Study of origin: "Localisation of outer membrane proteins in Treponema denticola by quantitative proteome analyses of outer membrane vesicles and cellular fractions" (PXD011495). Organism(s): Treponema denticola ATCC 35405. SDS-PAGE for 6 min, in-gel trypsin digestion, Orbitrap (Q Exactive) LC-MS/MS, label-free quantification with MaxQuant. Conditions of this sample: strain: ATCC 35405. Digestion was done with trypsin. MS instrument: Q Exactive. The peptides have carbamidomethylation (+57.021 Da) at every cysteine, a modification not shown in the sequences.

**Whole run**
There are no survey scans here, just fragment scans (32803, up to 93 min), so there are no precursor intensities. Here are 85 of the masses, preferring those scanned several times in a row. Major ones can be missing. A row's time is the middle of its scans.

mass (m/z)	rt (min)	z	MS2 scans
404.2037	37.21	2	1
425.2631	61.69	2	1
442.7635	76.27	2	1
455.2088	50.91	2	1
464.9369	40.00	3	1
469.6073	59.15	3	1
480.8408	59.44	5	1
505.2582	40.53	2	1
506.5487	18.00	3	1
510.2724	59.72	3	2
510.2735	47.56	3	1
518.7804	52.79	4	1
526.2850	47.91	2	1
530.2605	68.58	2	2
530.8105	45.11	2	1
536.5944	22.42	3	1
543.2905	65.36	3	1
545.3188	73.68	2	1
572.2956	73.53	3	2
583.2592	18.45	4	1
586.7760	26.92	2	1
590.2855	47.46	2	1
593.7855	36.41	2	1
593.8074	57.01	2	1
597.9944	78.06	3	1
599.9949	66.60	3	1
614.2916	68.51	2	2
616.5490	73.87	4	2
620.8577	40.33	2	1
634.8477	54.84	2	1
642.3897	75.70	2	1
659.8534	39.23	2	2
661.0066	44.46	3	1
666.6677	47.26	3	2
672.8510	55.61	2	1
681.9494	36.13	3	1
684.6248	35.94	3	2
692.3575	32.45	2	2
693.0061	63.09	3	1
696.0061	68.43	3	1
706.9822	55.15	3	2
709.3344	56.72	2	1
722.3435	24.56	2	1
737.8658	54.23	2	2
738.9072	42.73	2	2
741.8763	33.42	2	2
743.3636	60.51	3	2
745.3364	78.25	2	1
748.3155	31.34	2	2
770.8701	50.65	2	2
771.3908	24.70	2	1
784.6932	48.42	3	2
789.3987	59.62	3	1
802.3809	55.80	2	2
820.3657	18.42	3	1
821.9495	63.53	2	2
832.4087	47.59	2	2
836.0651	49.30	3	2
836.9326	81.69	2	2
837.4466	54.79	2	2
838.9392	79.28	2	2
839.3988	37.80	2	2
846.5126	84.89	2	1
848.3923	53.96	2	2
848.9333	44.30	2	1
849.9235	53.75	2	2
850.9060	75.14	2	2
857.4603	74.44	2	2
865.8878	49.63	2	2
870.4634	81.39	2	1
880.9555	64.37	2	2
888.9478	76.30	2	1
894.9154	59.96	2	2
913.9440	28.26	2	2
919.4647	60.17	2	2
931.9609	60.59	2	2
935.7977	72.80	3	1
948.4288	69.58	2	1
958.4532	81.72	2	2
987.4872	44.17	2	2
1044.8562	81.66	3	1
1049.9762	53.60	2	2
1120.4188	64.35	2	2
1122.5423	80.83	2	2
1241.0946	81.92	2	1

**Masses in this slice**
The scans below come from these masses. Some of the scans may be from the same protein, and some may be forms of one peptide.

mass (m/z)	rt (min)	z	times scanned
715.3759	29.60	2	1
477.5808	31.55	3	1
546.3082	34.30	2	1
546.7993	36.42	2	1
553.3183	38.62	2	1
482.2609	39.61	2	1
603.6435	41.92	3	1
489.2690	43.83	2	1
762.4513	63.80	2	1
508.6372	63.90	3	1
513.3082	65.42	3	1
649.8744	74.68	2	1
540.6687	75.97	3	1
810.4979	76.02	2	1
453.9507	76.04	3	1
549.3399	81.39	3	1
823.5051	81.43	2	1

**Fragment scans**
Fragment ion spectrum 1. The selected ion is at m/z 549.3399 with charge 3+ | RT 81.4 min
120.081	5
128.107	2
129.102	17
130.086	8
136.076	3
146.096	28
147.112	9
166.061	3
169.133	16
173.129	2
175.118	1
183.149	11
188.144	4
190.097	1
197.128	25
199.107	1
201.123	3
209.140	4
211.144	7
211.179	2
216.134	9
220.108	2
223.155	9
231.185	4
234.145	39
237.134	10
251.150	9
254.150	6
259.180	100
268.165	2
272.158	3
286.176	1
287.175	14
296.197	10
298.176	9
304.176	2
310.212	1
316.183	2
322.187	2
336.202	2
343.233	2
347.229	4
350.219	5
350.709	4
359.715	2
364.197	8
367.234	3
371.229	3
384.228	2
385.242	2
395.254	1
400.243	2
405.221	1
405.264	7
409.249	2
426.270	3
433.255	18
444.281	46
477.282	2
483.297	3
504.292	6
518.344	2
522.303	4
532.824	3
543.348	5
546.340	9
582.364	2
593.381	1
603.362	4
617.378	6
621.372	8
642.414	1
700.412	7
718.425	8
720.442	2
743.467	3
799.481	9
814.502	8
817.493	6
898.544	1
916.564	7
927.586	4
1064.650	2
Candidate peptides:
1) [+26.0157]-FLPVVHIATVVPISK | 85%
Labelled peaks: y1 (147.112); y2 (234.145); y3 (347.229); y4 (444.281); y5 (543.348); y6 (642.414); y7 (743.467); y8 (814.502); y9 (927.586); y10 (1064.650); y10²⁺ (532.824); b2 (287.175); b3 (384.228); b4 (483.297); b5 (582.364); y1-H2O (129.102); y1-NH3 (130.086); y2-H2O (216.134); y4-H2O (426.270); a1 (146.096); a2 (259.180); internal-PV-CO (169.133); internal-TV-CO (173.129); internal-LP-CO (183.149); internal-PV (197.128); internal-TV (201.123); internal-VH-CO (209.140); internal-LP (211.144); internal-HI-CO (223.155); internal-VH (237.134); internal-HI (251.150); internal-ATV-H2O (254.150); internal-IAT-H2O (268.165); internal-ATV (272.158); internal-IAT (286.176); internal-PVV (296.197); internal-PIS (298.176); internal-LPV (310.212); internal-HIA (322.187); internal-VVH (336.202); internal-VHI (350.219); internal-ATVV (371.229); internal-IATV (385.242); internal-PVVH (433.255); internal-PVVHI (546.340); internal-PVVHIA (617.378); imm. F (120.081)

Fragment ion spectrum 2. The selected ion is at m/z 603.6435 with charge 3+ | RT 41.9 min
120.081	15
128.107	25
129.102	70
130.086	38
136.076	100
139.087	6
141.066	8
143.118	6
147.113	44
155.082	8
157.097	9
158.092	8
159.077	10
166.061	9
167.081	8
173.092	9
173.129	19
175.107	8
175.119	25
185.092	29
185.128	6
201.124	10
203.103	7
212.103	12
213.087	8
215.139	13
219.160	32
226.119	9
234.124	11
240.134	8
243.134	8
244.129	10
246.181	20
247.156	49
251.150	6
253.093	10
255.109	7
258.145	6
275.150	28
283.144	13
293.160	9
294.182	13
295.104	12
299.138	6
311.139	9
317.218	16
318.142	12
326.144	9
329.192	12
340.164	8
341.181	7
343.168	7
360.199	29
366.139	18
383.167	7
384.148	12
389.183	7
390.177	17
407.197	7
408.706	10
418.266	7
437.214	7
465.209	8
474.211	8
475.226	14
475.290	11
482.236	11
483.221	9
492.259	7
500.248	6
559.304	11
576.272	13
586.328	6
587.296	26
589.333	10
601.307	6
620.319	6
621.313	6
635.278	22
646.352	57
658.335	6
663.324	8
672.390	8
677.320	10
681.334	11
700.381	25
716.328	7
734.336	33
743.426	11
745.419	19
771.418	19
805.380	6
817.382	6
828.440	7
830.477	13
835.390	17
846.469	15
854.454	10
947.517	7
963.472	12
Candidate peptides:
1) [+42.0106]-LHDKYYTTVGNGTAVK | 80%
Labelled peaks: y1 (147.113); y2 (246.181); y3 (317.218); y4 (418.266); y5 (475.290); y6 (589.333); y7 (646.352); y8 (745.419); y9 (846.469); y10 (947.517); b2 (293.160); b7²⁺ (482.236); y1-H2O (129.102); y1-NH3 (130.086); y4-NH3²⁺ (201.124); b2-H2O (275.150); b3-H2O (390.177); b5-H2O (681.334); a1 (128.107); internal-TVG-H2O (240.134); internal-TVG (258.145); imm. Y (136.076)

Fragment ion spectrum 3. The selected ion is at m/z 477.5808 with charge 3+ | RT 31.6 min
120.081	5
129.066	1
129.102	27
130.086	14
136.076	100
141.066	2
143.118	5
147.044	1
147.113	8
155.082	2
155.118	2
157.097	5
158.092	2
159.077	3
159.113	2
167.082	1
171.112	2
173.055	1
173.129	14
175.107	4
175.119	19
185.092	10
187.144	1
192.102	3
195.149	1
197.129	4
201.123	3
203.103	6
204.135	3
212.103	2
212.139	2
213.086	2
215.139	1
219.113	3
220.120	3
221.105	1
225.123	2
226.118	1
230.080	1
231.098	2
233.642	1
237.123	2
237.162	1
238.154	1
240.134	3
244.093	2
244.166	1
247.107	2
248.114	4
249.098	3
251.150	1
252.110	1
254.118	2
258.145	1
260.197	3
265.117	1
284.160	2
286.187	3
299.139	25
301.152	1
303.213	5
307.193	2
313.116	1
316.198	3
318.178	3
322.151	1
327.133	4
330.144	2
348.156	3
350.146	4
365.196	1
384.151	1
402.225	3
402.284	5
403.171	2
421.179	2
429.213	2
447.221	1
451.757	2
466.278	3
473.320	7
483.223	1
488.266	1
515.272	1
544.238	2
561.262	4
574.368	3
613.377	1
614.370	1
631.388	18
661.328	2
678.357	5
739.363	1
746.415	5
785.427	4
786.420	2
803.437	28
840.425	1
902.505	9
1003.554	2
Candidate peptides:
1) YYTTVGN[+0.9840]GTAVKR | 99%
Labelled peaks: y1 (175.119); y2 (303.213); y3 (402.284); y4 (473.320); y4²⁺ (237.162); y5 (574.368); y6 (631.388); y6²⁺ (316.198); y7 (746.415); y8 (803.437); y8²⁺ (402.225); y9 (902.505); y9²⁺ (451.757); y10 (1003.554); b2 (327.133); y1-NH3 (158.092); y2-NH3 (286.187); y6-H2O (613.377); y6-H2O²⁺ (307.193); y7-NH3²⁺ (365.196); y8-H2O (785.427); a2 (299.139); internal-VG-CO (129.102); internal-GT-H2O (141.066); internal-AV-CO (143.118); internal-VG (157.097); internal-GT (159.077); internal-AV (171.112); internal-GN[+0.9840] (173.055); internal-TV-CO (173.129); internal-TT-CO (175.107); internal-TT-H2O (185.092); internal-TV (201.123); internal-TT (203.103); internal-YT-CO (237.123); internal-TVG-H2O (240.134); internal-YT-H2O (247.107); internal-TVG (258.145); internal-YT (265.117); imm. Y (136.076)

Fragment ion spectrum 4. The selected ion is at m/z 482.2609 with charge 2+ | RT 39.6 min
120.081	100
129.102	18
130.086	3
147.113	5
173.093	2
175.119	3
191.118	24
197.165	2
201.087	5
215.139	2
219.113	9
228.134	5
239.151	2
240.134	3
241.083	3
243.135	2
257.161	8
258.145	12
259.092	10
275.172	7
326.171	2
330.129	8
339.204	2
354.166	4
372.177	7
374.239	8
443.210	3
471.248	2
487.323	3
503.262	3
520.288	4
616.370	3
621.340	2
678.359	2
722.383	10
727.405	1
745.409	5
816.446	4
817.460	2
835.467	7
Candidate peptides:
1) FAEEIVQK | 99%
Labelled peaks: y1 (147.113); y2 (275.172); y3 (374.239); y4 (487.323); y5 (616.370); y6 (745.409); y7 (816.446); b2 (219.113); y1-H2O (129.102); y1-NH3 (130.086); y2-H2O (257.161); y2-NH3 (258.145); y6-H2O (727.405); a2 (191.118); internal-AE-CO (173.093); internal-AE (201.087); internal-EI-CO (215.139); internal-VQ (228.134); internal-EE-H2O (241.083); internal-EI (243.135); internal-EE (259.092); internal-AEE (330.129); internal-EEI-H2O (354.166); internal-EEI (372.177); internal-EEIV (471.248); imm. F (120.081)

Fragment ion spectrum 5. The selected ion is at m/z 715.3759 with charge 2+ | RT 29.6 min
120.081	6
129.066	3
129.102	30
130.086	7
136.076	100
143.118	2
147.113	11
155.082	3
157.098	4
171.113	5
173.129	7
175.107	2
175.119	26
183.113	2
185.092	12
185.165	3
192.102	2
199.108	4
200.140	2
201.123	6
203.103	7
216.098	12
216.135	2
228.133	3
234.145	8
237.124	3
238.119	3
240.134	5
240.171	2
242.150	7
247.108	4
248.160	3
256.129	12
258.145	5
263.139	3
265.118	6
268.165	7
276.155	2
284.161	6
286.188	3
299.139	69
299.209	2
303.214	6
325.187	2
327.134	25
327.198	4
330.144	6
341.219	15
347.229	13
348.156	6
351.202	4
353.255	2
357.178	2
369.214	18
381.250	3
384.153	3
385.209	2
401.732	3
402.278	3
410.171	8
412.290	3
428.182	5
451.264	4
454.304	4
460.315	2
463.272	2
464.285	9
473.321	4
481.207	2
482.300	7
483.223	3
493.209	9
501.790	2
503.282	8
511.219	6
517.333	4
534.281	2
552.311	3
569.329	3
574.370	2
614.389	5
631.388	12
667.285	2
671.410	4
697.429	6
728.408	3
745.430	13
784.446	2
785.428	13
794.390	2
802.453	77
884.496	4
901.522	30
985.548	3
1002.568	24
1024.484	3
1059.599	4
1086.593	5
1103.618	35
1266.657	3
Relative to scan 3, the neutral mass is about 0.98 Da lighter. Shared peaks include scan 3's b2, y1, y2, y3, y4, y5 and y6. Moved by the same mass, divided by the ion's charge: that scan's y7 to 745.430, y8 to 802.453, y8²⁺ to 401.732, y9 to 901.522, y9²⁺ to 451.264.
Candidate peptides:
1) YYTTVGNGTAVKR | 99%
Labelled peaks: y1 (175.119); y2 (303.214); y3 (402.278); y4 (473.321); y5 (574.370); y6 (631.388); y7 (745.430); y8 (802.453); y8²⁺ (401.732); y9 (901.522); y9²⁺ (451.264); y10 (1002.568); y10²⁺ (501.790); y11 (1103.618); y11²⁺ (552.311); b2 (327.134); b3 (428.182); y2-NH3 (286.188); y7-NH3 (728.408); y8-H2O (784.446); y8-NH3 (785.428); y9-NH3 (884.496); y10-NH3 (985.548); y11-NH3 (1086.593); b3-H2O (410.171); b4-H2O (511.219); a2 (299.139); internal-VG-CO (129.102); internal-AV-CO (143.118); internal-VG (157.098); internal-AV (171.113); internal-TV-CO (173.129); internal-TT-CO (175.107); internal-TV-H2O (183.113); internal-TT-H2O (185.092); internal-TV (201.123); internal-TT (203.103); internal-YT-CO (237.124); internal-TVG-H2O (240.134); internal-YT-H2O (247.108); internal-TVG (258.145); internal-YT (265.118); internal-AVK (299.209); internal-GNGT (330.144); imm. Y (136.076)

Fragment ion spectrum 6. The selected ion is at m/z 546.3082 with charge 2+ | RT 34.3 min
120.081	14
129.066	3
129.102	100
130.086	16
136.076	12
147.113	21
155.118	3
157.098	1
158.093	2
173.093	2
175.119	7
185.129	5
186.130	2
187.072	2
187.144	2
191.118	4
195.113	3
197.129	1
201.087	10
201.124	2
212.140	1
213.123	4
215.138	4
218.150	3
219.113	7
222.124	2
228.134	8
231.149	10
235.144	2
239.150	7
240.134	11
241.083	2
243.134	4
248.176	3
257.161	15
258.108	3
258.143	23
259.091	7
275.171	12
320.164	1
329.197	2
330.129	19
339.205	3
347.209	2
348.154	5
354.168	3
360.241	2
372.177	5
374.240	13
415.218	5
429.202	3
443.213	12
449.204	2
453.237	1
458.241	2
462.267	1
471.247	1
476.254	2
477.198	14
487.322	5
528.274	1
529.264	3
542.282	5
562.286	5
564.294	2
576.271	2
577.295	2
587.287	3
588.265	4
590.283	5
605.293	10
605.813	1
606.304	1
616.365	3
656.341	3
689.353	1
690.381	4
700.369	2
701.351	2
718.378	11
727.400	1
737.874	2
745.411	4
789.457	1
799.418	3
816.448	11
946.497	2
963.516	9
Against scan 4, the neutral mass is about 128.09 Da heavier. The peaks in common include scan 4's y1, y2, y3, y4, y5, y6 and y7. Moved by the same mass: scan 4's b2 to 347.209 (b3 here).
Candidate peptides:
1) KFAEEIVQK | 99%
Labelled peaks: y1 (147.113); y2 (275.171); y3 (374.240); y4 (487.322); y5 (616.365); y6 (745.411); y7 (816.448); y8 (963.516); b3 (347.209); b4 (476.254); b5 (605.293); b6 (718.378); y1-H2O (129.102); y1-NH3 (130.086); y2-H2O (257.161); y2-NH3 (258.143); y6-H2O (727.400); y7-NH3 (799.418); y8-NH3 (946.497); b3-H2O (329.197); b4-H2O (458.241); b5-H2O (587.287); b5-NH3 (588.265); b6-H2O (700.369); b6-NH3 (701.351); a2 (248.176); a5 (577.295); a6 (690.381); internal-AEE (330.129); internal-FAE (348.154); internal-EEI-H2O (354.168); internal-EEI (372.177); internal-AEEI (443.213); internal-EEIV (471.247); internal-FAEE (477.198); imm. F (120.081)

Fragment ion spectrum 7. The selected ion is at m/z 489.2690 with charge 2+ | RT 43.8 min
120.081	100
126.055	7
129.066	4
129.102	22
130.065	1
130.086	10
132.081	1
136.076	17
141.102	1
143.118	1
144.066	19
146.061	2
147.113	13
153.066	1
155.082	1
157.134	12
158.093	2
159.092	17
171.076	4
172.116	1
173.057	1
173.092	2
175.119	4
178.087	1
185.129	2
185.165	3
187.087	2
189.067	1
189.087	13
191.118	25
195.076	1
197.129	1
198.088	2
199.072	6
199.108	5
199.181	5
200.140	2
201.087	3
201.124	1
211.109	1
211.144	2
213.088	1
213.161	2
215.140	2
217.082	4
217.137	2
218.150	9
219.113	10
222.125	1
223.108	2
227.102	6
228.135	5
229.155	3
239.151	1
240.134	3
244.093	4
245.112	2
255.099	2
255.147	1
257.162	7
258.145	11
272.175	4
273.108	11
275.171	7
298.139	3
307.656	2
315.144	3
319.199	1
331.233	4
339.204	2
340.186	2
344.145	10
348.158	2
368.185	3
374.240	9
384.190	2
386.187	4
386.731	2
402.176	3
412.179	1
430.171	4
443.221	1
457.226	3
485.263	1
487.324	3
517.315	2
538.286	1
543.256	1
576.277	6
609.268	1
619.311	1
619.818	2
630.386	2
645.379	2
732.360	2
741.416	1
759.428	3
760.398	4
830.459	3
Compared with scan 4, the neutral mass is about 14.02 Da heavier. Shared peaks include that scan's b2, y1, y2, y3 and y4. Moved by the same mass: scan 4's y5 to 630.386, y6 to 759.428, y7 to 830.459.
Candidate peptides:
1) FAEE[+14.0157]IVQK | 85%
Labelled peaks: y1 (147.113); y2 (275.171); y3 (374.240); y4 (487.324); y5 (630.386); y6 (759.428); y7 (830.459); b2 (219.113); b3 (348.158); y1-H2O (129.102); y1-NH3 (130.086); y2-H2O (257.162); y2-NH3 (258.145); y6-H2O (741.416); a2 (191.118); internal-AEE[+14.0157] (344.145); internal-AEE[+14.0157]I (457.226); internal-EE[+14.0157]IV (485.263); imm. F (120.081)

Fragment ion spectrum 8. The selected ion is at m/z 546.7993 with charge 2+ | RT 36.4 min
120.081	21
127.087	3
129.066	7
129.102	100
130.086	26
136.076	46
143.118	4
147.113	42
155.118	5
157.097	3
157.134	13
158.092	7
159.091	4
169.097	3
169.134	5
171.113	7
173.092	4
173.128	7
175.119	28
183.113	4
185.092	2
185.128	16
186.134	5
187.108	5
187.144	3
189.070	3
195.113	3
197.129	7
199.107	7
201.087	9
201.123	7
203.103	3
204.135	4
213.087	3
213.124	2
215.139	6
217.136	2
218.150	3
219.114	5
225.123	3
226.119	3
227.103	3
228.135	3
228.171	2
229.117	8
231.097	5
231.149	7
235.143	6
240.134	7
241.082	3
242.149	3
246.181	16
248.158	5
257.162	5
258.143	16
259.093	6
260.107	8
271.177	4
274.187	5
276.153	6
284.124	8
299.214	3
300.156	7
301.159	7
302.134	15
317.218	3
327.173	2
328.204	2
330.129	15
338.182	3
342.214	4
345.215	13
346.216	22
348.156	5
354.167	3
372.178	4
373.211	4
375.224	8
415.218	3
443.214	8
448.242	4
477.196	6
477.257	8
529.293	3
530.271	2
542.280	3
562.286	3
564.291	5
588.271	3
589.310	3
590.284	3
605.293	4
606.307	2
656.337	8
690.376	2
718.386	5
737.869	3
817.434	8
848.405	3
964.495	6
Compared with scan 6, this peptide measures about 0.98 Da heavier. Shared peaks include that scan's b5, b6 and y1. Shifted by that mass: that scan's y2 to 276.153, y3 to 375.224, y8 to 964.495.
Candidate peptides:
1) KFAEEIVQ[+0.9840]K | 98%
Labelled peaks: y1 (147.113); y2 (276.153); y3 (375.224); y8 (964.495); b5 (605.293); b6 (718.386); b7 (817.434); y1-H2O (129.102); y1-NH3 (130.086); y2-H2O (258.143); b5-NH3 (588.271); imm. F (120.081)

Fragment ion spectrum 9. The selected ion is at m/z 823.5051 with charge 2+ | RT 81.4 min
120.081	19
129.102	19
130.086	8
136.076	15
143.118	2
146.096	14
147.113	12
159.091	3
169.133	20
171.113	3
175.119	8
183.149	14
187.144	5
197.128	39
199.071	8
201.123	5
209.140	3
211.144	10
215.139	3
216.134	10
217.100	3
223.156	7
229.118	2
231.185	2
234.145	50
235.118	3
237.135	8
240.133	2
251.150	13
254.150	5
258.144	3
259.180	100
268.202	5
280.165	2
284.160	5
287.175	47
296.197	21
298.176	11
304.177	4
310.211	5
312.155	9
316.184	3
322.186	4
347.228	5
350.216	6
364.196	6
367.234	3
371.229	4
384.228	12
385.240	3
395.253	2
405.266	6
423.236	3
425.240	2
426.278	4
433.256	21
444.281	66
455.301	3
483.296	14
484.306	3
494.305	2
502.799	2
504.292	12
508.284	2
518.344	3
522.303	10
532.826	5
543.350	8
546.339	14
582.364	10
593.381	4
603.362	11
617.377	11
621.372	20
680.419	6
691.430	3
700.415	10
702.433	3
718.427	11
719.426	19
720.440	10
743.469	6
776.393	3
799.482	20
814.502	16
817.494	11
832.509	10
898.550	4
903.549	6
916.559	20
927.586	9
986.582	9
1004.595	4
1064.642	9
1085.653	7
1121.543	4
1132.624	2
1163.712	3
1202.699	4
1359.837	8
The same neutral mass as scan 1, at another charge and at about the same time. The peaks in common include that scan's y3, y4, y5, y7, y8, y9, y10 and y10²⁺.
Candidate peptides:
1) [+26.0157]-FLPVVHIATVVPISK | 90%
Labelled peaks: y1 (147.113); y2 (234.145); y3 (347.228); y4 (444.281); y5 (543.350); y7 (743.469); y8 (814.502); y9 (927.586); y10 (1064.642); y10²⁺ (532.826); y11 (1163.712); y13 (1359.837); y13²⁺ (680.419); b2 (287.175); b3 (384.228); b4 (483.296); b5 (582.364); b6 (719.426); b7 (832.509); b8 (903.549); b9 (1004.595); b9²⁺ (502.799); y1-H2O (129.102); y1-NH3 (130.086); y2-H2O (216.134); b9-H2O (986.582); b10-H2O (1085.653); a1 (146.096); a2 (259.180); a4 (455.301); a6 (691.430); internal-PV-CO (169.133); internal-LP-CO (183.149); internal-PV (197.128); internal-TV (201.123); internal-VH-CO (209.140); internal-LP (211.144); internal-HI-CO (223.156); internal-VH (237.135); internal-HI (251.150); internal-PIS-H2O (280.165); internal-PVV (296.197); internal-PIS (298.176); internal-LPV (310.211); internal-HIA (322.186); internal-VHI (350.216); internal-ATVV (371.229); internal-HIAT (423.236); internal-PVVH (433.256); internal-PVVHI (546.339); internal-PVVHIA (617.377); imm. F (120.081)

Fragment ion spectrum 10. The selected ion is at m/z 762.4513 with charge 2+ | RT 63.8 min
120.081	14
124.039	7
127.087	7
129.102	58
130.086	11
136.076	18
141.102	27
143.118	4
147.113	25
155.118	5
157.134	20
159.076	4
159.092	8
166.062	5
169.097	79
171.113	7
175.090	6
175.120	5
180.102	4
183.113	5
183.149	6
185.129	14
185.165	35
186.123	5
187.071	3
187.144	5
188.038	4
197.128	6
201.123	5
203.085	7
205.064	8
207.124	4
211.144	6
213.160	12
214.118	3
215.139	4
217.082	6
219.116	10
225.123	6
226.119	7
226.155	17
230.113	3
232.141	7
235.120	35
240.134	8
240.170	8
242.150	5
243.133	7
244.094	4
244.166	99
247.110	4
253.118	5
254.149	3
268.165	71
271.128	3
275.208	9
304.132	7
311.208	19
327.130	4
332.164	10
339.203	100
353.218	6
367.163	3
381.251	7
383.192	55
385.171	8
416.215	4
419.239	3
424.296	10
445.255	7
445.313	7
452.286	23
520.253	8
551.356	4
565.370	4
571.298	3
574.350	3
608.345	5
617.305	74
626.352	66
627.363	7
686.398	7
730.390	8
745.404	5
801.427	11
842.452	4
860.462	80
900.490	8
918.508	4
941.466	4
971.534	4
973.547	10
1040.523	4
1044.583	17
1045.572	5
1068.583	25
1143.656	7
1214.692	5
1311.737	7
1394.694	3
Candidate peptides:
1) IVPAVAIPHPLGDPK | 99%
Labelled peaks: y1 (147.113); y2 (244.166); y4 (416.215); y6 (626.352); y8 (860.462); y9 (973.547); y10 (1044.583); y11 (1143.656); y12 (1214.692); y13 (1311.737); b2 (213.160); b4 (381.251); b6 (551.356); y1-H2O (129.102); y1-NH3 (130.086); y2-H2O (226.155); y6-H2O (608.345); y7-H2O (745.404); y8-H2O (842.452); b12-H2O²⁺ (574.350); a2 (185.165); internal-AVA (242.150); internal-VPA (268.165); internal-PAVA (339.203); internal-PLGD (383.192); internal-AIPH (419.239); internal-IPHP (445.255); internal-PAVAI (452.286); internal-PHPLGD (617.305)

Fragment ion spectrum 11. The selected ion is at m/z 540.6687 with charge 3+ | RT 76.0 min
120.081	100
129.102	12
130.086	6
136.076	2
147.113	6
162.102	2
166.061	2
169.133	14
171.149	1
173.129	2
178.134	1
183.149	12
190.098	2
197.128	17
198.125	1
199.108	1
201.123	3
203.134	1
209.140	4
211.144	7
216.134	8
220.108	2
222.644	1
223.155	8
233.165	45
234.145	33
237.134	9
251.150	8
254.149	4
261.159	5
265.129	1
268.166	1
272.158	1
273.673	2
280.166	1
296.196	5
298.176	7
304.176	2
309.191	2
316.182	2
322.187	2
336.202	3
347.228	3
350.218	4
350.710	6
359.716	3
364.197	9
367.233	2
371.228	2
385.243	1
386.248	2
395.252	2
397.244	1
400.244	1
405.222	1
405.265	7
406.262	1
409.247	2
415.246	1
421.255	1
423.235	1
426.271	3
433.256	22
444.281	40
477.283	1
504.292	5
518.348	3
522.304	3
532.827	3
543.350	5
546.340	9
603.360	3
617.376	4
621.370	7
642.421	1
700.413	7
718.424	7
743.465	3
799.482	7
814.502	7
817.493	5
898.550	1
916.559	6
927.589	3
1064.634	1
Against scan 9, this peptide measures about 26.01 Da lighter. The peaks in common include scan 9's y3, y4, y5, y7, y8, y9, y10 and y10²⁺. Moved by the same mass: that scan's b2 to 261.159.
Candidate peptides:
1) FLPVVHIATVVPISK | 99%
Labelled peaks: y1 (147.113); y2 (234.145); y3 (347.228); y4 (444.281); y4²⁺ (222.644); y5 (543.350); y6 (642.421); y7 (743.465); y8 (814.502); y9 (927.589); y10 (1064.634); y10²⁺ (532.827); b2 (261.159); y1-H2O (129.102); y1-NH3 (130.086); y2-H2O (216.134); y4-H2O (426.271); a2 (233.165); internal-PV-CO (169.133); internal-TV-CO (173.129); internal-LP-CO (183.149); internal-PV (197.128); internal-TV (201.123); internal-VH-CO (209.140); internal-LP (211.144); internal-HI-CO (223.155); internal-VH (237.134); internal-HI (251.150); internal-ATV-H2O (254.149); internal-ATV (272.158); internal-PIS-H2O (280.166); internal-PVV (296.196); internal-PIS (298.176); internal-HIA (322.187); internal-VVH (336.202); internal-VHI (350.218); internal-ATVV (371.228); internal-IATV (385.243); internal-TVVP (397.244); internal-VHIA (421.255); internal-HIAT (423.235); internal-PVVH (433.256); internal-PVVHI (546.340); internal-PVVHIA (617.376); imm. F (120.081)

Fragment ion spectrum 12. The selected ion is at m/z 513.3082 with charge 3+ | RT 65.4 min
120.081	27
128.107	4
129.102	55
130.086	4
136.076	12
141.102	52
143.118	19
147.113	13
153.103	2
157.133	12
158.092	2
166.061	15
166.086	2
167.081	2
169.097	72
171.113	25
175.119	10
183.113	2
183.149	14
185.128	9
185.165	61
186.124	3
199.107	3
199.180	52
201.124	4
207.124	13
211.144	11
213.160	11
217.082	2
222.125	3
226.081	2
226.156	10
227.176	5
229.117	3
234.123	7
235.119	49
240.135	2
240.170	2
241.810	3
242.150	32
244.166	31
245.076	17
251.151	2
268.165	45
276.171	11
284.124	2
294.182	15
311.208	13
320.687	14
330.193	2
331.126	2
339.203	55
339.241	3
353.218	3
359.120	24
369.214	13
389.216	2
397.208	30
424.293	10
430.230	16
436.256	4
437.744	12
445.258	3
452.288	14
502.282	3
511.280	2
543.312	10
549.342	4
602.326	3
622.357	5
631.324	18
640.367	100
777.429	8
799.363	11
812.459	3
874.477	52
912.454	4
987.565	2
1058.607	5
Candidate peptides: not identified

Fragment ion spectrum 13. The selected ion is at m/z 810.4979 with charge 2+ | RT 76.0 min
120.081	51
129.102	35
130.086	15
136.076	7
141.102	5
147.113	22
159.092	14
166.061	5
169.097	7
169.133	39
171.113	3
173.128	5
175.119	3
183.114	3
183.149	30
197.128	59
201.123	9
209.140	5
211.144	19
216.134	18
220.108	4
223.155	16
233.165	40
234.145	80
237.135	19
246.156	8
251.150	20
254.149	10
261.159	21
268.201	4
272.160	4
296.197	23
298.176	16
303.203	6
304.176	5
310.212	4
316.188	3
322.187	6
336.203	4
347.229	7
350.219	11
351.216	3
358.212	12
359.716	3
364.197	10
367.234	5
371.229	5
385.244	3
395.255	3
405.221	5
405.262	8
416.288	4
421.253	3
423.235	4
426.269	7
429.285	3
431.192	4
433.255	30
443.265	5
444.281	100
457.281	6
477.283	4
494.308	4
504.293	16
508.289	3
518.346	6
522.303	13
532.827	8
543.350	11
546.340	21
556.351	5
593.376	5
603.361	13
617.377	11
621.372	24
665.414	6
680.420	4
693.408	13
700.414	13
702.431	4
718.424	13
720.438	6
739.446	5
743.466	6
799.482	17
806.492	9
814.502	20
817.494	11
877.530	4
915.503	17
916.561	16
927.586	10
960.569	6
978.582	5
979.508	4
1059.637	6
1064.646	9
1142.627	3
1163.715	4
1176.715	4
The same neutral mass as scan 11, in a different charge state and at about the same time. Shared peaks include scan 11's y3, y4, y5, y7, y8, y9, y10 and y10²⁺.
Candidate peptides:
1) FLPVVHIATVVPISK | 99%
Labelled peaks: y1 (147.113); y2 (234.145); y3 (347.229); y4 (444.281); y5 (543.350); y7 (743.466); y8 (814.502); y9 (927.586); y10 (1064.646); y10²⁺ (532.827); y11 (1163.715); y13²⁺ (680.420); b2 (261.159); b3 (358.212); b4 (457.281); b5 (556.351); b6 (693.408); b7 (806.492); b8 (877.530); b9 (978.582); b11 (1176.715); y1-H2O (129.102); y1-NH3 (130.086); y2-H2O (216.134); y4-H2O (426.269); b9-H2O (960.569); b10-H2O (1059.637); a2 (233.165); a4 (429.285); a6 (665.414); internal-PV-CO (169.133); internal-TV-CO (173.128); internal-TV-H2O (183.114); internal-LP-CO (183.149); internal-PV (197.128); internal-TV (201.123); internal-VH-CO (209.140); internal-LP (211.144); internal-HI-CO (223.155); internal-VH (237.135); internal-HI (251.150); internal-ATV-H2O (254.149); internal-ATV (272.160); internal-PVV (296.197); internal-PIS (298.176); internal-LPV (310.212); internal-HIA (322.187); internal-VVH (336.203); internal-VHI (350.219); internal-ATVV (371.229); internal-IATV (385.244); internal-VHIA (421.253); internal-HIAT (423.235); internal-PVVH (433.255); internal-PVVHI (546.340); internal-PVVHIA (617.377); imm. F (120.081)

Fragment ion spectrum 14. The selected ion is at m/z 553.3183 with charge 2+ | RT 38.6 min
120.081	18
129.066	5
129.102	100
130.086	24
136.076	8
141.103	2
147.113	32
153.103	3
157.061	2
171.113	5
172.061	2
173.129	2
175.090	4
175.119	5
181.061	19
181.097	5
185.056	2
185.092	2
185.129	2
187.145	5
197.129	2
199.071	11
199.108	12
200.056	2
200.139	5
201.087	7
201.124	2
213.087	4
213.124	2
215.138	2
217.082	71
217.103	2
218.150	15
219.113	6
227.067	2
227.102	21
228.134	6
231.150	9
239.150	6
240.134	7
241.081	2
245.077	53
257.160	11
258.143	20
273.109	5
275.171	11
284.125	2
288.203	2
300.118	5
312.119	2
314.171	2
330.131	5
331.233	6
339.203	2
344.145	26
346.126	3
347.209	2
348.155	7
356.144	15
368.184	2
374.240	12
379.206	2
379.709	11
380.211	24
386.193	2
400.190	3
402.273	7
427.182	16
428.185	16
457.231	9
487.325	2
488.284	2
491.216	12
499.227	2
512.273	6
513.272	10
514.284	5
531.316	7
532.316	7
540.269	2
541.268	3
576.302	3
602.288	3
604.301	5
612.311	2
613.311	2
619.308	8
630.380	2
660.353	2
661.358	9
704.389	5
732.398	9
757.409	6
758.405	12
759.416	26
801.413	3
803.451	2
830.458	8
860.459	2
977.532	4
Relative to scan 6, the neutral mass is about 14.02 Da heavier. Recurring here: that scan's b3, y1, y2, y3 and y4. Shifted by that mass: that scan's b5 to 619.308, b6 to 732.398, y5 to 630.380, y6 to 759.416, y7 to 830.458.
Candidate peptides:
1) KFAEE[+14.0157]IVQK | 80%
2) KFAE[+14.0157]EIVQK | 10%
Labelled peaks (best match): y1 (147.113); y2 (275.171); y3 (374.240); y4 (487.325); y5 (630.380); y6 (759.416); y6²⁺ (380.211); y7 (830.458); y8 (977.532); b3 (347.209); b5 (619.308); b6 (732.398); y1-H2O (129.102); y1-NH3 (130.086); y2-H2O (257.160); y2-NH3 (258.143); b5-NH3 (602.288); internal-AEE[+14.0157] (344.145); internal-FAE (348.155); internal-EE[+14.0157]I-H2O (368.184); internal-EE[+14.0157]I (386.193); internal-AEE[+14.0157]I (457.231); internal-FAEE[+14.0157] (491.216); imm. F (120.081)

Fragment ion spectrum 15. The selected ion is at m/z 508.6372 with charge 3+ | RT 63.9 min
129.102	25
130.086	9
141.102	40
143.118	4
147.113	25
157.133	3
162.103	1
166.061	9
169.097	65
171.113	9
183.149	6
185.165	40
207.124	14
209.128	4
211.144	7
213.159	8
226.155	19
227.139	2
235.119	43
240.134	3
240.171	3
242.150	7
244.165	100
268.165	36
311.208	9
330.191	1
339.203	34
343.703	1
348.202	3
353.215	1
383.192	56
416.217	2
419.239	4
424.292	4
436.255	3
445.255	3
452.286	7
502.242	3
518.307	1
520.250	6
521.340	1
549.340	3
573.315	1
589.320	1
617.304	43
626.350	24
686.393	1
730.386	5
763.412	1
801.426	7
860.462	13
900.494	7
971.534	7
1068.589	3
Same neutral mass as scan 10, in a different charge state and at about the same time. Shared peaks include scan 10's b2, y1, y2, y4, y6 and y8.
Candidate peptides:
1) IVPAVAIPHPLGDPK | 99%
Labelled peaks: y1 (147.113); y2 (244.165); y4 (416.217); y6 (626.350); y7 (763.412); y8 (860.462); b2 (213.159); y1-H2O (129.102); y1-NH3 (130.086); y2-H2O (226.155); y2-NH3 (227.139); a2 (185.165); internal-AVA (242.150); internal-VPA (268.165); internal-PAVA (339.203); internal-IPH (348.202); internal-PLGD (383.192); internal-AIPH (419.239); internal-IPHP (445.255); internal-PAVAI (452.286); internal-PAVAIP (549.340); internal-PHPLGD (617.304)

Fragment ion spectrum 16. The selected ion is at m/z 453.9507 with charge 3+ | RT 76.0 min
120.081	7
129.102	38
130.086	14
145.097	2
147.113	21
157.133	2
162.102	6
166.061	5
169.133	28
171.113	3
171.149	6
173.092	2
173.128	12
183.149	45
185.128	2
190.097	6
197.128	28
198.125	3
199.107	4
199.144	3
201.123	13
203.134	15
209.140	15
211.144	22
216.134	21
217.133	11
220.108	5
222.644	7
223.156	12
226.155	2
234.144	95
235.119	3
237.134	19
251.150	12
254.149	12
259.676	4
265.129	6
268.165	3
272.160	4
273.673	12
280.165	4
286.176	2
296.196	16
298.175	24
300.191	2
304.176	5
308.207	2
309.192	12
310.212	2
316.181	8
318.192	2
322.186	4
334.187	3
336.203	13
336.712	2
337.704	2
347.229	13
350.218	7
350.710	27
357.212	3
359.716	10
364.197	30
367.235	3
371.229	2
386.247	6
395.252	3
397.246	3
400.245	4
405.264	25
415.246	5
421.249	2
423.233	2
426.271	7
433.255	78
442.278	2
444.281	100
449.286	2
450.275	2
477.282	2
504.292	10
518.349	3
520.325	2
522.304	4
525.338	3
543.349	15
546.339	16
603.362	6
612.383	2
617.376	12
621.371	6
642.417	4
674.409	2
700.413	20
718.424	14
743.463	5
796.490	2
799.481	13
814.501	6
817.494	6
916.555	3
Relative to scan 13, the neutral mass is about 260.15 Da lighter. The peaks in common include scan 13's y1, y2, y3, y4, y5, y7 and y8. Moved by the same mass: that scan's b4 to 197.128 (b2 here), b5 to 296.196 (b3 here), b6 to 433.255 (b4 here), b7 to 546.339 (b5 here), b8 to 617.376 (b6 here).
Candidate peptides:
1) PVVHIATVVPISK | 99%
Labelled peaks: y1 (147.113); y2 (234.144); y3 (347.229); y4 (444.281); y4²⁺ (222.644); y5 (543.349); y6 (642.417); y7 (743.463); y8 (814.501); b2 (197.128); b3 (296.196); b4 (433.255); b4²⁺ (217.133); b5 (546.339); b5²⁺ (273.673); b6 (617.376); b6²⁺ (309.192); b7 (718.424); b7²⁺ (359.716); b8 (817.494); b9 (916.555); y1-H2O (129.102); y1-NH3 (130.086); y2-H2O (216.134); y4-H2O (426.271); y5-H2O (525.338); y8-H2O (796.490); b4-H2O (415.246); b7-H2O (700.413); b7-H2O²⁺ (350.710); b8-H2O (799.481); b8-H2O²⁺ (400.245); a2 (169.133); a4 (405.264); internal-AT-CO (145.097); internal-IA-CO (157.133); internal-VV-CO (171.149); internal-AT (173.092); internal-TV-CO (173.128); internal-PI-CO (183.149); internal-IA (185.128); internal-VV (199.144); internal-TV (201.123); internal-VH-CO (209.140); internal-PI (211.144); internal-HI-CO (223.156); internal-VH (237.134); internal-HI (251.150); internal-ATV-H2O (254.149); internal-IAT-H2O (268.165); internal-ATV (272.160); internal-PIS-H2O (280.165); internal-IAT (286.176); internal-PIS (298.175); internal-TVV (300.191); internal-VPI (310.212); internal-HIA (322.186); internal-VVH (336.203); internal-VHI (350.218); internal-ATVV (371.229); internal-TVVP (397.246); internal-HIAT (423.233); internal-VVHI (449.286)

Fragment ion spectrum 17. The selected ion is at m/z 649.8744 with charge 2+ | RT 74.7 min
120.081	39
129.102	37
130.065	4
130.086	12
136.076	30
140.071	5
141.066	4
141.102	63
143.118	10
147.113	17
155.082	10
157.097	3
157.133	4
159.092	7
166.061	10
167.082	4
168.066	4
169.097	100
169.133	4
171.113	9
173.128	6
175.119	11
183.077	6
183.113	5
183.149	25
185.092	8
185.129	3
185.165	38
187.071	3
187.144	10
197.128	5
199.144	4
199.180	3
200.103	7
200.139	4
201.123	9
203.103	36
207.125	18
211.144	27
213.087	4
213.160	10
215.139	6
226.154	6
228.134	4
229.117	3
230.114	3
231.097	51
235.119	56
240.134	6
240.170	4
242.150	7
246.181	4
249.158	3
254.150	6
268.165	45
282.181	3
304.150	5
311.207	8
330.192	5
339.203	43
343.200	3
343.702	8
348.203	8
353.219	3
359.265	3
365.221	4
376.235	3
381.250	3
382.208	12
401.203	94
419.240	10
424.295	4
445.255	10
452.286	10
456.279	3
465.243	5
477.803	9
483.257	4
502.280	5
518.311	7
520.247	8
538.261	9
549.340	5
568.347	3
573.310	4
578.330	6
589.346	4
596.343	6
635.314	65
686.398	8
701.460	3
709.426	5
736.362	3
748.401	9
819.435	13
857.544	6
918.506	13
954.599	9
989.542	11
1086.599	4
Against scan 10, this peptide measures about 225.15 Da lighter. Shared peaks include scan 10's b2 and b4. Moved by the same mass: that scan's y6 to 401.203 (y4 here), y8 to 635.314 (y6 here), y9 to 748.401 (y7 here), y10 to 819.435 (y8 here), y11 to 918.506 (y9 here).
Candidate peptides:
1) IVPAVAIPHPLGD | 99%
Labelled peaks: y3 (304.150); y4 (401.203); y5 (538.261); y6 (635.314); y7 (748.401); y8 (819.435); y9 (918.506); y10 (989.542); y11 (1086.599); b2 (213.160); b4 (381.250); y5-H2O (520.247); a2 (185.165); internal-AVA (242.150); internal-VPA (268.165); internal-AIP (282.181); internal-PAVA (339.203); internal-IPH (348.203); internal-AIPH (419.240); internal-IPHP (445.255); internal-PAVAI (452.286); internal-PHPLG (502.280); internal-PAVAIP (549.340)

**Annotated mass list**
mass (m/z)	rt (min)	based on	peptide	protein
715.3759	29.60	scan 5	YYTTVGNGTAVKR	grdB-2
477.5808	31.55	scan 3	YYTTVGN[+0.9840]GTAVKR	grdB-2
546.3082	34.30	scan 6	KFAEEIVQK	grdB-2
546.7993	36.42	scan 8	KFAEEIVQ[+0.9840]K	grdB-2
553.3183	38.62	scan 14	KFAEE[+14.0157]IVQK (site uncertain)	grdB-2
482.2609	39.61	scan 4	FAEEIVQK	grdB-2
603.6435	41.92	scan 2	[+42.0106]-LHDKYYTTVGNGTAVK (uncertain)	grdB-2, if the peptide is right
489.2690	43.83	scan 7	FAEE[+14.0157]IVQK	grdB-2
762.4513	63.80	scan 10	IVPAVAIPHPLGDPK	grdB-2
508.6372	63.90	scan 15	IVPAVAIPHPLGDPK	grdB-2
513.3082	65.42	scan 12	unknown	-
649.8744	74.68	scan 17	IVPAVAIPHPLGD	grdB-2
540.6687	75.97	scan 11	FLPVVHIATVVPISK	grdB-2
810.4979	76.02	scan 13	FLPVVHIATVVPISK	grdB-2
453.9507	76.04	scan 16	PVVHIATVVPISK	grdB-2
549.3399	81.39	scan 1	[+26.0157]-FLPVVHIATVVPISK	grdB-2
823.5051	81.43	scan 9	[+26.0157]-FLPVVHIATVVPISK	grdB-2

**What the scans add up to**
- Scans 1, 3, 4, 5, 6, 7, 8, 9, 10, 11, 13, 14, 15, 16 and 17: 7 peptides of Glycine reductase complex selenoprotein GrdB2 (grdB-2, Q73KU8). These scans cover residues 310-322, 325-333, 365-379 and 386-400 of its 431 residues. Scan 2 may belong here too.